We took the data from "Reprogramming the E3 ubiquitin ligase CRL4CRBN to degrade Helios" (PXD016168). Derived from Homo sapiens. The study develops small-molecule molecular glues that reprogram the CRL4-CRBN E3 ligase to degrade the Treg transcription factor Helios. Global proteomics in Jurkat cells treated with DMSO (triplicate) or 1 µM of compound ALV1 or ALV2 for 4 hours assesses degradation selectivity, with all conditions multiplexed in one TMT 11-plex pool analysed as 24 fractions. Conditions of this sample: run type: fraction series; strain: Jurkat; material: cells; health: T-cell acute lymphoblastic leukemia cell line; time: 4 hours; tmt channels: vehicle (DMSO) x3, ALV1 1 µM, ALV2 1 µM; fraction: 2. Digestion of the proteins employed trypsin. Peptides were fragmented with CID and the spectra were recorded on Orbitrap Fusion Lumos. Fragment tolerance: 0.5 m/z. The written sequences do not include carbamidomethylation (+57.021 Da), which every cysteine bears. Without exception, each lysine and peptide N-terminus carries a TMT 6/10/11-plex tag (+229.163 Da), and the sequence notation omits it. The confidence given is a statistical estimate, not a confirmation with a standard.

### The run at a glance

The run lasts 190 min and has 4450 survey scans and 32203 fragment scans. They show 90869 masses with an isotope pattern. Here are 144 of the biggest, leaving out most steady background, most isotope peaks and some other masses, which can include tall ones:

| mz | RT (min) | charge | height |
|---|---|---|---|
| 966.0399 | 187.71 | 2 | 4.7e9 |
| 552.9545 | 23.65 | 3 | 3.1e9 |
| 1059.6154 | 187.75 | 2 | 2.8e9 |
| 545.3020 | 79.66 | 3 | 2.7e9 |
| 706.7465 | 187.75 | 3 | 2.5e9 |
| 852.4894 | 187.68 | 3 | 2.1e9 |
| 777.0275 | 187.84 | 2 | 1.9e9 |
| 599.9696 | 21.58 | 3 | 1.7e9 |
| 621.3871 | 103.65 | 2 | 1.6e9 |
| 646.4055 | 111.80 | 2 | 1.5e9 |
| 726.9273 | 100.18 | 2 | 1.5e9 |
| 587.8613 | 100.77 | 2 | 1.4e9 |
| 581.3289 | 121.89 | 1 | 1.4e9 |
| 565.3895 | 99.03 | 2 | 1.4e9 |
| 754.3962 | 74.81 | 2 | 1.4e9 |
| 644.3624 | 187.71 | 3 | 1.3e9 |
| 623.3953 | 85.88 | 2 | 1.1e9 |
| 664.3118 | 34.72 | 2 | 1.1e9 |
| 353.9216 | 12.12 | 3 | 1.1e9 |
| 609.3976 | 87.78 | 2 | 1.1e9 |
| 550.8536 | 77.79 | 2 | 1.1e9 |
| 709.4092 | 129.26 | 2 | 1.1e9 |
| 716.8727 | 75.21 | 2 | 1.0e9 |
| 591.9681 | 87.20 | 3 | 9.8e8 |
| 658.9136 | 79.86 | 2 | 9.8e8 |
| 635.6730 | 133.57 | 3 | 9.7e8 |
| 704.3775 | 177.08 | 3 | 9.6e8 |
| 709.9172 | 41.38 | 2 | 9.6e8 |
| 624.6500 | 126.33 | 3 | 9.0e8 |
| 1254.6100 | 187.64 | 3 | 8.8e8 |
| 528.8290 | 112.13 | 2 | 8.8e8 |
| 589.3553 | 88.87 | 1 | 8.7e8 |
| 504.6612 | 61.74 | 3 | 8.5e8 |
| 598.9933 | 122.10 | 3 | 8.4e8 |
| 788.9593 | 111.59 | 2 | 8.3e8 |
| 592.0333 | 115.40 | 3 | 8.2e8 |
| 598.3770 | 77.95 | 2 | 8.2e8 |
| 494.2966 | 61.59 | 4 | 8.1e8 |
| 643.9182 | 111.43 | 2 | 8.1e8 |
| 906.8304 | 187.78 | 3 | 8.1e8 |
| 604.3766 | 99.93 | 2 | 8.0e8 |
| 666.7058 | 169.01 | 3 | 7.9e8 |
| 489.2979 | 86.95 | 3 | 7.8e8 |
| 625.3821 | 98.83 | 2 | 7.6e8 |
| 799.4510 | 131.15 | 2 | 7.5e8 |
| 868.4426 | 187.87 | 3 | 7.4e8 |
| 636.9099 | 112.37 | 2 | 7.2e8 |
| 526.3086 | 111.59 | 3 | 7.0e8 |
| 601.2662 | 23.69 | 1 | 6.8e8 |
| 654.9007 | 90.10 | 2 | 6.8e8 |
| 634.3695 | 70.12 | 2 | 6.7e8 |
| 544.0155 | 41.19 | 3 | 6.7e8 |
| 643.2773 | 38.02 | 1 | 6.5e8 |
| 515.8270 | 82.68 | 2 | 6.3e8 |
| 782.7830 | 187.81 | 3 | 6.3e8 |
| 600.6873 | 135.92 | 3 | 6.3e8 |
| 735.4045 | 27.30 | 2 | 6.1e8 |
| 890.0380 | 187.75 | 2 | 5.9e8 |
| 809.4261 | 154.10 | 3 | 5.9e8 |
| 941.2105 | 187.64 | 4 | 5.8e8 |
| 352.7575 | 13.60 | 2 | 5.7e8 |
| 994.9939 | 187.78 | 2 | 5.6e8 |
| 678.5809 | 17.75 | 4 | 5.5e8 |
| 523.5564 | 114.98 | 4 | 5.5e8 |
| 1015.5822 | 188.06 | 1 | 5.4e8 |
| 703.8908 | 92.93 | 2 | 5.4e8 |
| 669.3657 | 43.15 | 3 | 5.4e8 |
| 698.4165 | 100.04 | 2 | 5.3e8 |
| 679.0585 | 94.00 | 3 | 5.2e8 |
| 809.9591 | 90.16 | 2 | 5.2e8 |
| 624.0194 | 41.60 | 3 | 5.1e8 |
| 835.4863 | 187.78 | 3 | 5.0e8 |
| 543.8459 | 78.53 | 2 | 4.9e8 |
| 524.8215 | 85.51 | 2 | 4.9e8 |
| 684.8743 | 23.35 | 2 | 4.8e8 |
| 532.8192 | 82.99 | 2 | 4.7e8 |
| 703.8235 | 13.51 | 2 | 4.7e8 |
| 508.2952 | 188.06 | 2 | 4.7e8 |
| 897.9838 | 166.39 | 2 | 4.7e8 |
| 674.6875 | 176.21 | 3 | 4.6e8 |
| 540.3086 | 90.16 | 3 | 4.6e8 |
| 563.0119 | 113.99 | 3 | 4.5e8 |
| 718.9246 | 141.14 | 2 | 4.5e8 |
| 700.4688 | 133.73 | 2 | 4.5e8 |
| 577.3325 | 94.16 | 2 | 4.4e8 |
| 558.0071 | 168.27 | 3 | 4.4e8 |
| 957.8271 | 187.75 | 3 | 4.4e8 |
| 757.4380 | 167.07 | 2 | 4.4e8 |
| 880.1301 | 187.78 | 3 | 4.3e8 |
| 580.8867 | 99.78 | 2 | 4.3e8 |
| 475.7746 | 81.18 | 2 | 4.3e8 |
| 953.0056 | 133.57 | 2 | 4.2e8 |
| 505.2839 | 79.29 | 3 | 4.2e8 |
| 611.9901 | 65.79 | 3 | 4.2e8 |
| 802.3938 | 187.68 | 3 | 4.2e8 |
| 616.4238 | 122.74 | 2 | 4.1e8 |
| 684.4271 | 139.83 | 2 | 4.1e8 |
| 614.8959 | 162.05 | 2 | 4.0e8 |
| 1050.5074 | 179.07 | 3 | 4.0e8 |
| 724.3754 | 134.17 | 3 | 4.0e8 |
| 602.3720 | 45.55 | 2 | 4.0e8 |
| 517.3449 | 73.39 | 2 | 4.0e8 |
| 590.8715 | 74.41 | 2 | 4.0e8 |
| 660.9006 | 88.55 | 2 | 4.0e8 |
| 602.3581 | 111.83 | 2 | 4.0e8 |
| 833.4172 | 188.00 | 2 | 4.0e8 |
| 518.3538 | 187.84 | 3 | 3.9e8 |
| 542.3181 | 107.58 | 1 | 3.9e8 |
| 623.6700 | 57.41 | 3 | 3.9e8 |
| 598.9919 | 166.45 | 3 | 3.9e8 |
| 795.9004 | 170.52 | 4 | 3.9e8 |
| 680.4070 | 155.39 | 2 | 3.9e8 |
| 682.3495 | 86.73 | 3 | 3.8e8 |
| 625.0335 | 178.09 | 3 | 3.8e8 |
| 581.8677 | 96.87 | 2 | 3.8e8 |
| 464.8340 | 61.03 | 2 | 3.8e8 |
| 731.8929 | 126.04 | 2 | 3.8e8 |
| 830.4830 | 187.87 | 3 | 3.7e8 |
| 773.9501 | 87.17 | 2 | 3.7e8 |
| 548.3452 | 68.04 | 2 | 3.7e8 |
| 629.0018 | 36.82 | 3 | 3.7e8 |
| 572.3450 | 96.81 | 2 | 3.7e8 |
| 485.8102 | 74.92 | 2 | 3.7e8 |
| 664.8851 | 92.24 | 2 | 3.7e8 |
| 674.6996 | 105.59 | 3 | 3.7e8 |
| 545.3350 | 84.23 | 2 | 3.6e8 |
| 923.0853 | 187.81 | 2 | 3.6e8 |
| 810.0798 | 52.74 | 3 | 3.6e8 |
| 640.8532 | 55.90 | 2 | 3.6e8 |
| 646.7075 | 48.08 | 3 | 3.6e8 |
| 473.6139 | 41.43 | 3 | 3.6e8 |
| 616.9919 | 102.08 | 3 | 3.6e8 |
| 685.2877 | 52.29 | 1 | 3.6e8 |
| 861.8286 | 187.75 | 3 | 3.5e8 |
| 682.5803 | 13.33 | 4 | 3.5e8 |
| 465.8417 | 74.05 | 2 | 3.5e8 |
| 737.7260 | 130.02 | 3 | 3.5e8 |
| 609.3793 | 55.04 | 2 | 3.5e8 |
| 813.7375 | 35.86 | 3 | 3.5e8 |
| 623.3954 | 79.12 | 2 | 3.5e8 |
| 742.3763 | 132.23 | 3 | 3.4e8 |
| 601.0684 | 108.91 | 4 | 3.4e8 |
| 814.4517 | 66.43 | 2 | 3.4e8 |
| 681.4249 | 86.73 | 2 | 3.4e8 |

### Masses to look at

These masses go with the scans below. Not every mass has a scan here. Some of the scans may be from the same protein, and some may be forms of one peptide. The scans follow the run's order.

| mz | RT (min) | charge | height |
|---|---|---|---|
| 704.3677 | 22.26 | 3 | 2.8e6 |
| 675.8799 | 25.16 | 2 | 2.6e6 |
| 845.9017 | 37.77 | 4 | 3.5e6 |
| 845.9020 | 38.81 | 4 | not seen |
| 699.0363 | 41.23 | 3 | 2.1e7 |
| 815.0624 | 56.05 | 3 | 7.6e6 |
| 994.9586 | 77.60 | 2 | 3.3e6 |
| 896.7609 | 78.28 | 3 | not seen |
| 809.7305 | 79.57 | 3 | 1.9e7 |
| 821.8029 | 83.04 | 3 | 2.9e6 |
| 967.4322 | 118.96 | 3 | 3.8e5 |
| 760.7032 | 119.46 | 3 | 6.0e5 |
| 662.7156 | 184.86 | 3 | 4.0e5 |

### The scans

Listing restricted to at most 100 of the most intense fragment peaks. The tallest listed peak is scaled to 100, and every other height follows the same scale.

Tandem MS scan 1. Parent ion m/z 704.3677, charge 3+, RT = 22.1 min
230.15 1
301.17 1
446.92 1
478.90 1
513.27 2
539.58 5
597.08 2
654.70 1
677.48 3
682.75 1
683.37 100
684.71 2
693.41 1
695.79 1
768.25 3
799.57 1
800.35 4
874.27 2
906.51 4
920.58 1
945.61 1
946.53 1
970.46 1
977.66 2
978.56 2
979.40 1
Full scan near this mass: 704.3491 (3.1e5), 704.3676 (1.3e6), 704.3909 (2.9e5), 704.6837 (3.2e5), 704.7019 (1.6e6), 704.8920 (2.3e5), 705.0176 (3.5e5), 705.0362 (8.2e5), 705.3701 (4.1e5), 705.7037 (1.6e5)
Possible peptides:
* APDGQTVAGEVM[Oxidation]GPQRPR (prob. 0.90)
Protein: WD repeat-containing protein 44 (WDR44, Q5JSH3)
Ion assignments: 513.27 [b3]; 800.35 [y15++]

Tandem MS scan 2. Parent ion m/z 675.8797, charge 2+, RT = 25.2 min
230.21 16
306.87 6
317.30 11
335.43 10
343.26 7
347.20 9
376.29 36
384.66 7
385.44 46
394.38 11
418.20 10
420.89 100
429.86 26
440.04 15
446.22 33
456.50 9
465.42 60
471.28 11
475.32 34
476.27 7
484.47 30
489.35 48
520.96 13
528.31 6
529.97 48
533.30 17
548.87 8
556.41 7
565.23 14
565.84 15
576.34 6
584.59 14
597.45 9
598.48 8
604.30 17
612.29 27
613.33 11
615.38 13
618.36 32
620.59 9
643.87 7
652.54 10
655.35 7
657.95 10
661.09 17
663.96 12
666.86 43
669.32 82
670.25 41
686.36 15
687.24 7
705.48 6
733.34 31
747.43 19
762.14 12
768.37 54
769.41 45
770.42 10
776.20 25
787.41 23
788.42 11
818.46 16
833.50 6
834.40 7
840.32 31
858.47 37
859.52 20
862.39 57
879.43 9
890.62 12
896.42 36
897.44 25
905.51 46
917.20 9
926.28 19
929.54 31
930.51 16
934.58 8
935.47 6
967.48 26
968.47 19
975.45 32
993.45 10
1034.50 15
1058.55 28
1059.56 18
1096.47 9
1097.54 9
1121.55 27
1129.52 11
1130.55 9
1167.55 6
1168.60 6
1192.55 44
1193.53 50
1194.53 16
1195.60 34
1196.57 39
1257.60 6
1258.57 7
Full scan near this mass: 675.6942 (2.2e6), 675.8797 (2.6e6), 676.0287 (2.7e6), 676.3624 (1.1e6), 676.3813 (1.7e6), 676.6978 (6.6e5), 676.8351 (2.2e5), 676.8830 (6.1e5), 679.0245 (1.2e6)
Possible peptides:
* SESAEELK (prob. 0.99)
Protein: Apolipoprotein L2 (APOL2, Q9BQE5)
Ion assignments: 317.30 [b1]; 376.29 [y1]; 418.20 [a2]; 446.22 [b2]; 471.28 [y2-H2O]; 489.35 [y2]; 533.30 [b3]; 576.34 [a4]; 604.30 [b4]; 618.36 [y3]; 666.86 [prec-H2O++]; 733.34 [b5]; 747.43 [y4]; 818.46 [y5]; 834.40 [a6]; 862.39 [b6]; 905.51 [y6]; 975.45 [b7]; 1034.50 [y7]

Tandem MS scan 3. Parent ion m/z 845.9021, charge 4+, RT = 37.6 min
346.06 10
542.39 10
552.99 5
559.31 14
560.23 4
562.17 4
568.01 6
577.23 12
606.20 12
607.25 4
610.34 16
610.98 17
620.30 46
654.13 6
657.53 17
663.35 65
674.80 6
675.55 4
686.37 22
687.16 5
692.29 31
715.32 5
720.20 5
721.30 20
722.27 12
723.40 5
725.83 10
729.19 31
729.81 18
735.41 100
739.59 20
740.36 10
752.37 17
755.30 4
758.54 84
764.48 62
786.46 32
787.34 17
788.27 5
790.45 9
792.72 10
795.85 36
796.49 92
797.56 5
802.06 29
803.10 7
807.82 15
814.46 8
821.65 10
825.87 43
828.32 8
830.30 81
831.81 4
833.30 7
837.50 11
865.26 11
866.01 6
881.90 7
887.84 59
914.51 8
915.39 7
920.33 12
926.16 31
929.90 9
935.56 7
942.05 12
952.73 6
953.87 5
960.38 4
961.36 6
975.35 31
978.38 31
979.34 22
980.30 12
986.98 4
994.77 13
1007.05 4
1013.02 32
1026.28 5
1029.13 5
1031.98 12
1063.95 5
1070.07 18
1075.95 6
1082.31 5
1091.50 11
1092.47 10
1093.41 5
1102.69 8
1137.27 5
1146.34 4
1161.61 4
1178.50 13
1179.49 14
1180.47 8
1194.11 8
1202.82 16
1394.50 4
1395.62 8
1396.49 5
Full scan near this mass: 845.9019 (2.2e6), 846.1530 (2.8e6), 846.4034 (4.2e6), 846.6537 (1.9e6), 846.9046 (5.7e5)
Possible peptides:
* LTDTSKDEENHEESESLQEDM[Oxidation]LGNR (prob. 0.99)
Protein: Cell division cycle and apoptosis regulator protein 1 (CCAR1, Q8IX12)
Ion assignments: 346.06 [y3]; 552.99 [b6++]; 559.31 [b3]; 560.23 [b3 isotope]; 606.20 [y5]; 607.25 [y5 isotope]; 610.34 [b7++]; 620.30 [b12+++]; 663.35 [b13+++]; 692.29 [b14+++]; 721.30 [y6]; 722.27 [y6 isotope]; 735.41 [b15+++]; 739.59 [b9++]; 796.49 [b10++]; 802.06 [b17+++]; 865.26 [b11++]; 887.84 [b19+++]; 926.16 [b20+++]; 929.90 [b12++]; 960.38 [y8-H2O]; 961.36 [y8-NH3]; 978.38 [y8]; 979.34 [y8 isotope]; 1091.50 [y9]; 1161.61 [y10-NH3]; 1178.50 [y10]; 1394.50 [y12]

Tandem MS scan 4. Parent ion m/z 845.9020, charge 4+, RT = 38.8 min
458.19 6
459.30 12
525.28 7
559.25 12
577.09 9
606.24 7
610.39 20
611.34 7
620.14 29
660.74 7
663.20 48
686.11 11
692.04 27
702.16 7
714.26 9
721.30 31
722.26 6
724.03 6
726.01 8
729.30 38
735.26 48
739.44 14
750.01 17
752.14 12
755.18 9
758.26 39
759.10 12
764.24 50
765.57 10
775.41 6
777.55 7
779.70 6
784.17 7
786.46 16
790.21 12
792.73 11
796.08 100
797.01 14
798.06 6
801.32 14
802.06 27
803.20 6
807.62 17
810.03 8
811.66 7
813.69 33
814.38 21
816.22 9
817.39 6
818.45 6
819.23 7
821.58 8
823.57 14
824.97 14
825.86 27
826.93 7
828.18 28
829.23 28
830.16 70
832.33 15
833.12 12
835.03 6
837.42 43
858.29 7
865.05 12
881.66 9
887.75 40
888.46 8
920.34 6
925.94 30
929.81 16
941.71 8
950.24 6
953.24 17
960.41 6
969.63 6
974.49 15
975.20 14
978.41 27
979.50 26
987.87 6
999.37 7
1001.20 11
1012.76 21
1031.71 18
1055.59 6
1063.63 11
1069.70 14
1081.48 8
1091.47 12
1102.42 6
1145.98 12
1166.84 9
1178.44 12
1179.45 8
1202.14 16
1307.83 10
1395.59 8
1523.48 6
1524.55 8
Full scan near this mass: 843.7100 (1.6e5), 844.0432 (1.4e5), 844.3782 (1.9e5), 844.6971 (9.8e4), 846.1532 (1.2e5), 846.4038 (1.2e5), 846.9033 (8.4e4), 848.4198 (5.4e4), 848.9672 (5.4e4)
The same precursor as scan 3. The peaks in common include scan 3's b17+++, b19+++, b20+++, y5, y6, y8, y9 and y10.
Possible peptides:
* LTDTSKDEENHEESESLQEDM[Oxidation]LGNR (prob. 0.99)
Protein: Cell division cycle and apoptosis regulator protein 1 (CCAR1, Q8IX12)
Ion assignments: 459.30 [y4]; 559.25 [b3]; 606.24 [y5]; 610.39 [b7++]; 620.14 [b12+++]; 663.20 [b13+++]; 721.30 [y6]; 722.26 [y6 isotope]; 735.26 [b15+++]; 739.44 [b9++]; 764.24 [b16+++]; 802.06 [b17+++]; 832.33 [y7-H2O]; 865.05 [b11++]; 887.75 [b19+++]; 925.94 [b20+++]; 929.81 [b12++]; 941.71 [y22+++]; 960.41 [y8-H2O]; 978.41 [y8]; 1012.76 [b22+++]; 1031.71 [b23+++]; 1069.70 [b24+++]; 1081.48 [y18++]; 1091.47 [y9]; 1145.98 [b16++]; 1178.44 [y10]; 1179.45 [y10 isotope]; 1202.14 [b17++]; 1523.48 [y13]

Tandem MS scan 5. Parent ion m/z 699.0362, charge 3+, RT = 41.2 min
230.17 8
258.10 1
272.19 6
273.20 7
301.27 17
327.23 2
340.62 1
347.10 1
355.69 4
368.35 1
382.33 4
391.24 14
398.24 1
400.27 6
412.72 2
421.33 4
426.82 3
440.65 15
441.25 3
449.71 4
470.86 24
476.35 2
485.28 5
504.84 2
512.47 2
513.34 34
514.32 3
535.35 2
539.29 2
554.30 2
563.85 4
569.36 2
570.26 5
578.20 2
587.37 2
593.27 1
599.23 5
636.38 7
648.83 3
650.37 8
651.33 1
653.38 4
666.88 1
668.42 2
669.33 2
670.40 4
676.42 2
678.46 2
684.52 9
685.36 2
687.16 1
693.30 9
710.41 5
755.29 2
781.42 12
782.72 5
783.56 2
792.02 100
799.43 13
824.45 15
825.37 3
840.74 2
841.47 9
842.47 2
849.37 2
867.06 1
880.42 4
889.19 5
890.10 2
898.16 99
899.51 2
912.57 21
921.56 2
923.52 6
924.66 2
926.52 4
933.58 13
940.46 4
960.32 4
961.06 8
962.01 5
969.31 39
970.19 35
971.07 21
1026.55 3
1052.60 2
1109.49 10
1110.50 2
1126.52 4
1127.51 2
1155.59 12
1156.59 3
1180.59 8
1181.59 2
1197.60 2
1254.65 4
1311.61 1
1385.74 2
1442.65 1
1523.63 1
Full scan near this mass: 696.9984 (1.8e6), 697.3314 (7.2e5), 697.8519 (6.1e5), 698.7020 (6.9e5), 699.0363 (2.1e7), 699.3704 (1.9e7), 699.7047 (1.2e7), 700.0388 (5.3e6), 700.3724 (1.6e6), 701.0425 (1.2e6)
Possible peptides:
* APDGQTVAGEVMGPQRPR (prob. 0.99)
Protein: WD repeat-containing protein 44 (WDR44, Q5JSH3)
Ion assignments: 272.19 [y2]; 273.20 [a1]; 301.27 [b1]; 355.69 [y6++]; 421.33 [y7++]; 470.86 [y8++]; 513.34 [b3]; 514.32 [b3 isotope]; 563.85 [y10++]; 570.26 [b4]; 636.38 [y5-NH3]; 648.83 [y12++]; 653.38 [y5]; 670.40 [a5]; 684.52 [b12-H2O++]; 710.41 [y6]; 781.42 [b6-H2O]; 792.02 [y15++]; 799.43 [b6]; 824.45 [y7-NH3]; 825.37 [y7-NH3 isotope]; 841.47 [y7]; 842.47 [y7 isotope]; 849.37 [y16++]; 880.42 [b7-H2O]; 898.16 [y17++]; 912.57 [b16++]; 923.52 [y8-NH3]; 924.66 [y8-NH3 isotope]; 940.46 [y8]; 961.06 [b17++]; 1026.55 [b9]; 1109.49 [y10-NH3]; 1110.50 [y10-NH3 isotope]; 1126.52 [y10]; 1127.51 [y10 isotope]; 1155.59 [b10]; 1156.59 [b10 isotope]; 1180.59 [y11-NH3]; 1181.59 [y11-NH3 isotope]; 1197.60 [y11]; 1254.65 [b11]; 1385.74 [b12]

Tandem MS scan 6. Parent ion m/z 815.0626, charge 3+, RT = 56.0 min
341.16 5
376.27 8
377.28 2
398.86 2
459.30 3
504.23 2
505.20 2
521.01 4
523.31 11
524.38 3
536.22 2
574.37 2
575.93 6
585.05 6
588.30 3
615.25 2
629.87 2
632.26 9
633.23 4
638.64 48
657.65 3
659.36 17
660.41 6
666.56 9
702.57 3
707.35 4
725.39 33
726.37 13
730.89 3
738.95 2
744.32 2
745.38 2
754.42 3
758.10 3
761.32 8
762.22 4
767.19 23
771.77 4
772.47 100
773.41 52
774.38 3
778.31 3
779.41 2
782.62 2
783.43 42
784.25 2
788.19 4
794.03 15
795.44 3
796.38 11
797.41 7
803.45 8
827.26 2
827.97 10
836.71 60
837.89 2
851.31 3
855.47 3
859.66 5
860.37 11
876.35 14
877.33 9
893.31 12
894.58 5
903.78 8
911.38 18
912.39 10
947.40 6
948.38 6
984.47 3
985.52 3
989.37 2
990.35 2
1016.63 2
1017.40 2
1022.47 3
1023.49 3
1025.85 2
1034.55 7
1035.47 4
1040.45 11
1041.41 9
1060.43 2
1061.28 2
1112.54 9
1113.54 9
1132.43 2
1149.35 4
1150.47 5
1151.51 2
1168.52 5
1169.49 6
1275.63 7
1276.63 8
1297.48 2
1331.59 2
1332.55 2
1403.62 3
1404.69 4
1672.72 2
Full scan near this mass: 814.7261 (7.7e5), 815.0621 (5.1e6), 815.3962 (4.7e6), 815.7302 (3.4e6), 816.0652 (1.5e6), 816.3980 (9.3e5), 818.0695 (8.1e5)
Possible peptides:
* EAGTALPDQYQEDASDM[Oxidation]K (prob. 0.99)
Protein: Suppressor of IKBKE 1 (SIKE1, Q9BRV8)
Ion assignments: 376.27 [y1]; 377.28 [y1 isotope]; 459.30 [a3]; 523.31 [y2]; 524.38 [y2 isotope]; 588.30 [b4]; 638.64 [b10++]; 659.36 [b5]; 660.41 [b5 isotope]; 666.56 [y9++]; 707.35 [y4-H2O]; 725.39 [y4]; 726.37 [y4 isotope]; 754.42 [b6-H2O]; 767.19 [b12++]; 772.47 [b6]; 773.41 [b6 isotope]; 796.38 [y5]; 797.41 [y5 isotope]; 836.71 [y12++]; 860.37 [b14++]; 893.31 [y13++ or y6-H2O]; 911.38 [y6]; 912.39 [y6 isotope]; 984.47 [b8]; 1022.47 [y7-H2O]; 1040.45 [y7]; 1041.41 [y7 isotope]; 1112.54 [b9]; 1150.47 [y8-H2O]; 1151.51 [y8-H2O isotope]; 1168.52 [y8]; 1275.63 [b10]; 1331.59 [y9]; 1403.62 [b11]

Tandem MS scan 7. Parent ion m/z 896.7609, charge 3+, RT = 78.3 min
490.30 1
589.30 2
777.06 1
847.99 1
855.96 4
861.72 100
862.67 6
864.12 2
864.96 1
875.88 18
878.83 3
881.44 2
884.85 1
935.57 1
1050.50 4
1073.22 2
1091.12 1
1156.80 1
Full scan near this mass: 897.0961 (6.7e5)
Possible peptides:
* GHAHDGQALSTDLGVYTCEASNR (prob. 0.60)
Protein: Roundabout homolog 4 (ROBO4, Q8WZ75), if the peptide is right
Ion assignments: 878.83 [y16++]

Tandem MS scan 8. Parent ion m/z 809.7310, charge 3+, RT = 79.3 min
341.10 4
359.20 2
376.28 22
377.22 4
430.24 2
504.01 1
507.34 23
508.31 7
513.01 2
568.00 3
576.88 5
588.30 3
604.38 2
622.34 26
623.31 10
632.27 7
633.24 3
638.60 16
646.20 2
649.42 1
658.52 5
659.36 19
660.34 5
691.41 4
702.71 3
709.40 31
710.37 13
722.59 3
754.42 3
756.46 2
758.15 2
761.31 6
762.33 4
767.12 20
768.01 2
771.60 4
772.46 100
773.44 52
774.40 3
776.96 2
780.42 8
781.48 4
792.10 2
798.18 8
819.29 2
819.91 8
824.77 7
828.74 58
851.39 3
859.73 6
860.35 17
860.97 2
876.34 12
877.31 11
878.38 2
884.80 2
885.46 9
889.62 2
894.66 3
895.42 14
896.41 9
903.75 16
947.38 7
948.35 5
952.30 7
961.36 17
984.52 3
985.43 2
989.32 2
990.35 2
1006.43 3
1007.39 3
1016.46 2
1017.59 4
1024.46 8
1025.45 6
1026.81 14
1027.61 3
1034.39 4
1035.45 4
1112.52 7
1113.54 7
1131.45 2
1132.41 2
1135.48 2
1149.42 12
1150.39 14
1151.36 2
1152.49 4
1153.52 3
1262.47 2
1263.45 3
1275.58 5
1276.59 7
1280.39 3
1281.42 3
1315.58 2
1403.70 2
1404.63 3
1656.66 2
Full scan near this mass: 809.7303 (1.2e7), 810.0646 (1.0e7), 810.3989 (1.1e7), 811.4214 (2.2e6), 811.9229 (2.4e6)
Against scan 6, this peptide measures about 15.99 Da lighter. Shared peaks include scan 6's b8, b9, b10, b10++, b11, b12++, b14++ and y1. Moved by the same mass: that scan's y2 to 507.34, y4 to 709.40, y5 to 780.42, y6 to 895.42, y7 to 1024.46.
Possible peptides:
* EAGTALPDQYQEDASDMK (prob. 0.99)
Protein: Suppressor of IKBKE 1 (SIKE1, Q9BRV8)
Ion assignments: 359.20 [b1]; 376.28 [y1]; 377.22 [y1 isotope]; 430.24 [b2]; 507.34 [y2]; 508.31 [y2 isotope]; 576.88 [y8++]; 588.30 [b4]; 604.38 [y3-H2O]; 622.34 [y3]; 623.31 [y3 isotope]; 638.60 [b10++]; 658.52 [y9++]; 659.36 [b5]; 660.34 [b5 isotope]; 691.41 [y4-H2O]; 709.40 [y4]; 710.37 [y4 isotope]; 754.42 [b6-H2O]; 767.12 [b12++]; 772.46 [b6]; 773.44 [b6 isotope]; 780.42 [y5]; 781.48 [y5 isotope]; 828.74 [y12++]; 860.35 [b14++]; 876.34 [y13-NH3++ or y13-H2O++]; 895.42 [y6]; 896.41 [y6 isotope]; 903.75 [b15++]; 961.36 [b16++]; 984.52 [b8]; 985.43 [b8 isotope]; 1006.43 [y7-H2O]; 1024.46 [y7]; 1025.45 [y7 isotope]; 1026.81 [b17++ or y17-NH3++]; 1112.52 [b9]; 1152.49 [y8]; 1153.52 [y8 isotope]; 1275.58 [b10]; 1315.58 [y9]; 1403.70 [b11]

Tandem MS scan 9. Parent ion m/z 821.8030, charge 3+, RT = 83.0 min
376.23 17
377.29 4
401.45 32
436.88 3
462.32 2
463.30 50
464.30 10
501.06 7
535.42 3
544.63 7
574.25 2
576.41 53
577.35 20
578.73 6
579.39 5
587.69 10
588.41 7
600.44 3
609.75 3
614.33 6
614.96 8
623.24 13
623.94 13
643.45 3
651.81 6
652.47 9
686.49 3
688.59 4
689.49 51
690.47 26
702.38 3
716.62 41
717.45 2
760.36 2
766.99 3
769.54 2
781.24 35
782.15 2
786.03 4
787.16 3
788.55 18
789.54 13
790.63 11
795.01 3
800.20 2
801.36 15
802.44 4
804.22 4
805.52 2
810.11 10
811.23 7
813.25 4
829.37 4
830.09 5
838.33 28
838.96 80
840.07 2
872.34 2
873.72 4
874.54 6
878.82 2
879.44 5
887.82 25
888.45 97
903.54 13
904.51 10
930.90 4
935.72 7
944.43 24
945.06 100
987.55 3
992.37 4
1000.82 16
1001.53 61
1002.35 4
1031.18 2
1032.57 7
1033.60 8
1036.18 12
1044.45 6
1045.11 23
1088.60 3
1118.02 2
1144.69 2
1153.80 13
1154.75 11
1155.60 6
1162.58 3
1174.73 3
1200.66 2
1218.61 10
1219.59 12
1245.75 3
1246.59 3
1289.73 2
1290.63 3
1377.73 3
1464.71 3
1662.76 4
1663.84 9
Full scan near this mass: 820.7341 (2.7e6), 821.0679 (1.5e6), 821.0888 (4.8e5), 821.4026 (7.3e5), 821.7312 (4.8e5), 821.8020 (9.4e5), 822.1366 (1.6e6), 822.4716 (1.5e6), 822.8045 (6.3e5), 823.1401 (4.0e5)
Possible peptides:
* KVDAQSSAGEEDVLLSK (prob. 0.99)
Protein: Ubiquitin carboxyl-terminal hydrolase 32 (USP32, Q8NFA0)
Ion assignments: 376.23 [y1]; 377.29 [y1 isotope]; 401.45 [b3++]; 436.88 [b4++]; 463.30 [y2]; 464.30 [y2 isotope]; 576.41 [y3]; 577.35 [y3 isotope]; 609.75 [y9++]; 623.24 [b8++]; 651.81 [b9++]; 686.49 [b2]; 689.49 [y4]; 690.47 [y4 isotope]; 716.62 [b10++]; 781.24 [b11++]; 788.55 [y5]; 838.33 [b12++]; 888.45 [b13++]; 903.54 [y6]; 944.43 [b14++]; 1001.53 [b15++]; 1032.57 [y7]; 1174.73 [b7]; 1200.66 [y9-H2O]; 1218.61 [y9]; 1245.75 [b8]; 1289.73 [y10]

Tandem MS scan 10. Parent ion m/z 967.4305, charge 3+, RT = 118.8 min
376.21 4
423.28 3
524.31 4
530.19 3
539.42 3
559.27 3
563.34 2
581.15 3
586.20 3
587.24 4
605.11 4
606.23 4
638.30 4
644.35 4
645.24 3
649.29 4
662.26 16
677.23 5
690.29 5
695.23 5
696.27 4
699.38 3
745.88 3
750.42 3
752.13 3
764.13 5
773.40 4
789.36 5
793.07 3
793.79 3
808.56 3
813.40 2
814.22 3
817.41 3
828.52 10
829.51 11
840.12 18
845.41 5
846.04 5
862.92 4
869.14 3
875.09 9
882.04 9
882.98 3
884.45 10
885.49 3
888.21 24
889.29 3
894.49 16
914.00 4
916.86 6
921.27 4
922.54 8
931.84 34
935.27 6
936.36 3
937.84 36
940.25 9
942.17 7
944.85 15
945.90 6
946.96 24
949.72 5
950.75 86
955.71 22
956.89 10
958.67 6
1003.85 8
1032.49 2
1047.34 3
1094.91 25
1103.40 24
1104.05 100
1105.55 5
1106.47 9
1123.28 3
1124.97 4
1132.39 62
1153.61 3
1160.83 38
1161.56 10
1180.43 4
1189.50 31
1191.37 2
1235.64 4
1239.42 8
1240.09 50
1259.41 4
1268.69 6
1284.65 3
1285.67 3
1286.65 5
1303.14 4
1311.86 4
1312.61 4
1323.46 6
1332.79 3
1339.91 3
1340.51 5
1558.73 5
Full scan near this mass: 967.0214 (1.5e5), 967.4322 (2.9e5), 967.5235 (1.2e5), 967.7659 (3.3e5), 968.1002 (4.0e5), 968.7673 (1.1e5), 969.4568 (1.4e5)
Possible peptides: unknown

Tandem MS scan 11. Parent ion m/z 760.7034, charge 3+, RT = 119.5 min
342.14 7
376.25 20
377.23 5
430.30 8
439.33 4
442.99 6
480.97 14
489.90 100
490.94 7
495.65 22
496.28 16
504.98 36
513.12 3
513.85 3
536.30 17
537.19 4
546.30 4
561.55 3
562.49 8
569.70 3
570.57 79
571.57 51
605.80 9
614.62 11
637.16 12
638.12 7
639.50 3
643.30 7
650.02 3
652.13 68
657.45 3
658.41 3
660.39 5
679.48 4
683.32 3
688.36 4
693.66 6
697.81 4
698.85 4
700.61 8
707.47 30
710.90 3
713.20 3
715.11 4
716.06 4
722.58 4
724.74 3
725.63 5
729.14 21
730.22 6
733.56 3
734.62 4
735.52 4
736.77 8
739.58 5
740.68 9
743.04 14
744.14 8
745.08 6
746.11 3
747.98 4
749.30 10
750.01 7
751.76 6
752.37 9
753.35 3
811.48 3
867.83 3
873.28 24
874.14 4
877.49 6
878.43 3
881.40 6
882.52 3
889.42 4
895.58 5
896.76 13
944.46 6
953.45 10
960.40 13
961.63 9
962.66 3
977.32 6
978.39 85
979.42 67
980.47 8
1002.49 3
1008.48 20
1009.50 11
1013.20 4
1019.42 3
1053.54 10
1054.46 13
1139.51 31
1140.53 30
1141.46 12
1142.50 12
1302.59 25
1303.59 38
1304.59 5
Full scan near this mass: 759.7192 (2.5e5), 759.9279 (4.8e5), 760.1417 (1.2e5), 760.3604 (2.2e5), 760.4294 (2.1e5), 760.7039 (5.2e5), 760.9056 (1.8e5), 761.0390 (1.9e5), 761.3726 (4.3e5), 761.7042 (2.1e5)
Possible peptides:
* NFTDTSLMYPEDTCK (prob. 0.99)
Protein: Homeobox protein TGIF1 (TGIF1, Q15583)
Ion assignments: 376.25 [y1]; 377.23 [y1 isotope]; 489.90 [y6++]; 495.65 [b7-H2O++]; 504.98 [b7++]; 536.30 [y2]; 537.19 [y2 isotope]; 570.57 [b8++]; 637.16 [y8++ or y3]; 652.13 [b9++]; 700.61 [b10++]; 707.47 [b4]; 736.77 [y10++]; 752.37 [y4]; 753.35 [y4 isotope]; 873.28 [b13++]; 881.40 [y5]; 882.52 [y5 isotope]; 978.39 [y6]; 979.42 [y6 isotope]; 1008.48 [b7]; 1009.50 [b7 isotope]; 1139.51 [b8]; 1302.59 [b9]

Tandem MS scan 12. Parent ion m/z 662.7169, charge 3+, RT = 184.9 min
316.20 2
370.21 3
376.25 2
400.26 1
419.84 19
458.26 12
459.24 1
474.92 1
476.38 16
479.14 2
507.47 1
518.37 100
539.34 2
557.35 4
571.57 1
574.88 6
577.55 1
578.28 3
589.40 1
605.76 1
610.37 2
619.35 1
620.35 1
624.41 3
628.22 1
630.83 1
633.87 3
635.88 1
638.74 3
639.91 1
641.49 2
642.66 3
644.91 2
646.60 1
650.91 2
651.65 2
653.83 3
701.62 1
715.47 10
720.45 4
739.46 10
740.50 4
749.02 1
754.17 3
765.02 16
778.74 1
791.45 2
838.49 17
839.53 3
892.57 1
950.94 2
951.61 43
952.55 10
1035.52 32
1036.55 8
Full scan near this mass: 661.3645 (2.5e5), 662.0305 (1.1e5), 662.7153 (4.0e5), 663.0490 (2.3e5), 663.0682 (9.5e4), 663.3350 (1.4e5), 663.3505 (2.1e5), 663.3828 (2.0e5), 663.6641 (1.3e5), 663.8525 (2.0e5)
Possible peptides:
* GIPIEVIPM[Oxidation]AYVPVSR (prob. 0.99)
Protein: Ribose-5-phosphate isomerase (RPIA, P49247)
Ion assignments: 370.21 [b5++]; 419.84 [b6++]; 458.26 [y4]; 459.24 [y4 isotope]; 476.38 [b7++]; 518.37 [y9++]; 557.35 [y5]; 574.88 [y10++]; 624.41 [y11++]; 633.87 [b10++]; 715.47 [b11++]; 720.45 [y6]; 739.46 [b5]; 740.50 [b5 isotope]; 765.02 [b12++]; 838.49 [b6]; 839.53 [b6 isotope]; 951.61 [b7]; 952.55 [b7 isotope]; 1035.52 [y9]; 1036.55 [y9 isotope]

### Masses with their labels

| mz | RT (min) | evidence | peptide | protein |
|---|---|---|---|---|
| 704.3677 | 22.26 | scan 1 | APDGQTVAGEVM[Oxidation]GPQRPR | WDR44 |
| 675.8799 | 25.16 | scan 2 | SESAEELK | APOL2 |
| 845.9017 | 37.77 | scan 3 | LTDTSKDEENHEESESLQEDM[Oxidation]LGNR | CCAR1 |
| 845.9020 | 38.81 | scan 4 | LTDTSKDEENHEESESLQEDM[Oxidation]LGNR | CCAR1 |
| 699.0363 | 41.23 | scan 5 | APDGQTVAGEVMGPQRPR | WDR44 |
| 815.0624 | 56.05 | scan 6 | EAGTALPDQYQEDASDM[Oxidation]K | SIKE1 |
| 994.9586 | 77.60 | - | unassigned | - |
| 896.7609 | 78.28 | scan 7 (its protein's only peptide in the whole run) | GHAHDGQALSTDLGVYTCEASNR (uncertain) | ROBO4, if the peptide is right (rests on one peptide) |
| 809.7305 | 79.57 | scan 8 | EAGTALPDQYQEDASDMK | SIKE1 |
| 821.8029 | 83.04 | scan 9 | KVDAQSSAGEEDVLLSK | USP32 |
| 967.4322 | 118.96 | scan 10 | unassigned | - |
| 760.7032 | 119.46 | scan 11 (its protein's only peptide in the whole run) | NFTDTSLMYPEDTCK | TGIF1 (rests on one peptide) |
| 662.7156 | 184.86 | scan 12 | GIPIEVIPM[Oxidation]AYVPVSR | RPIA |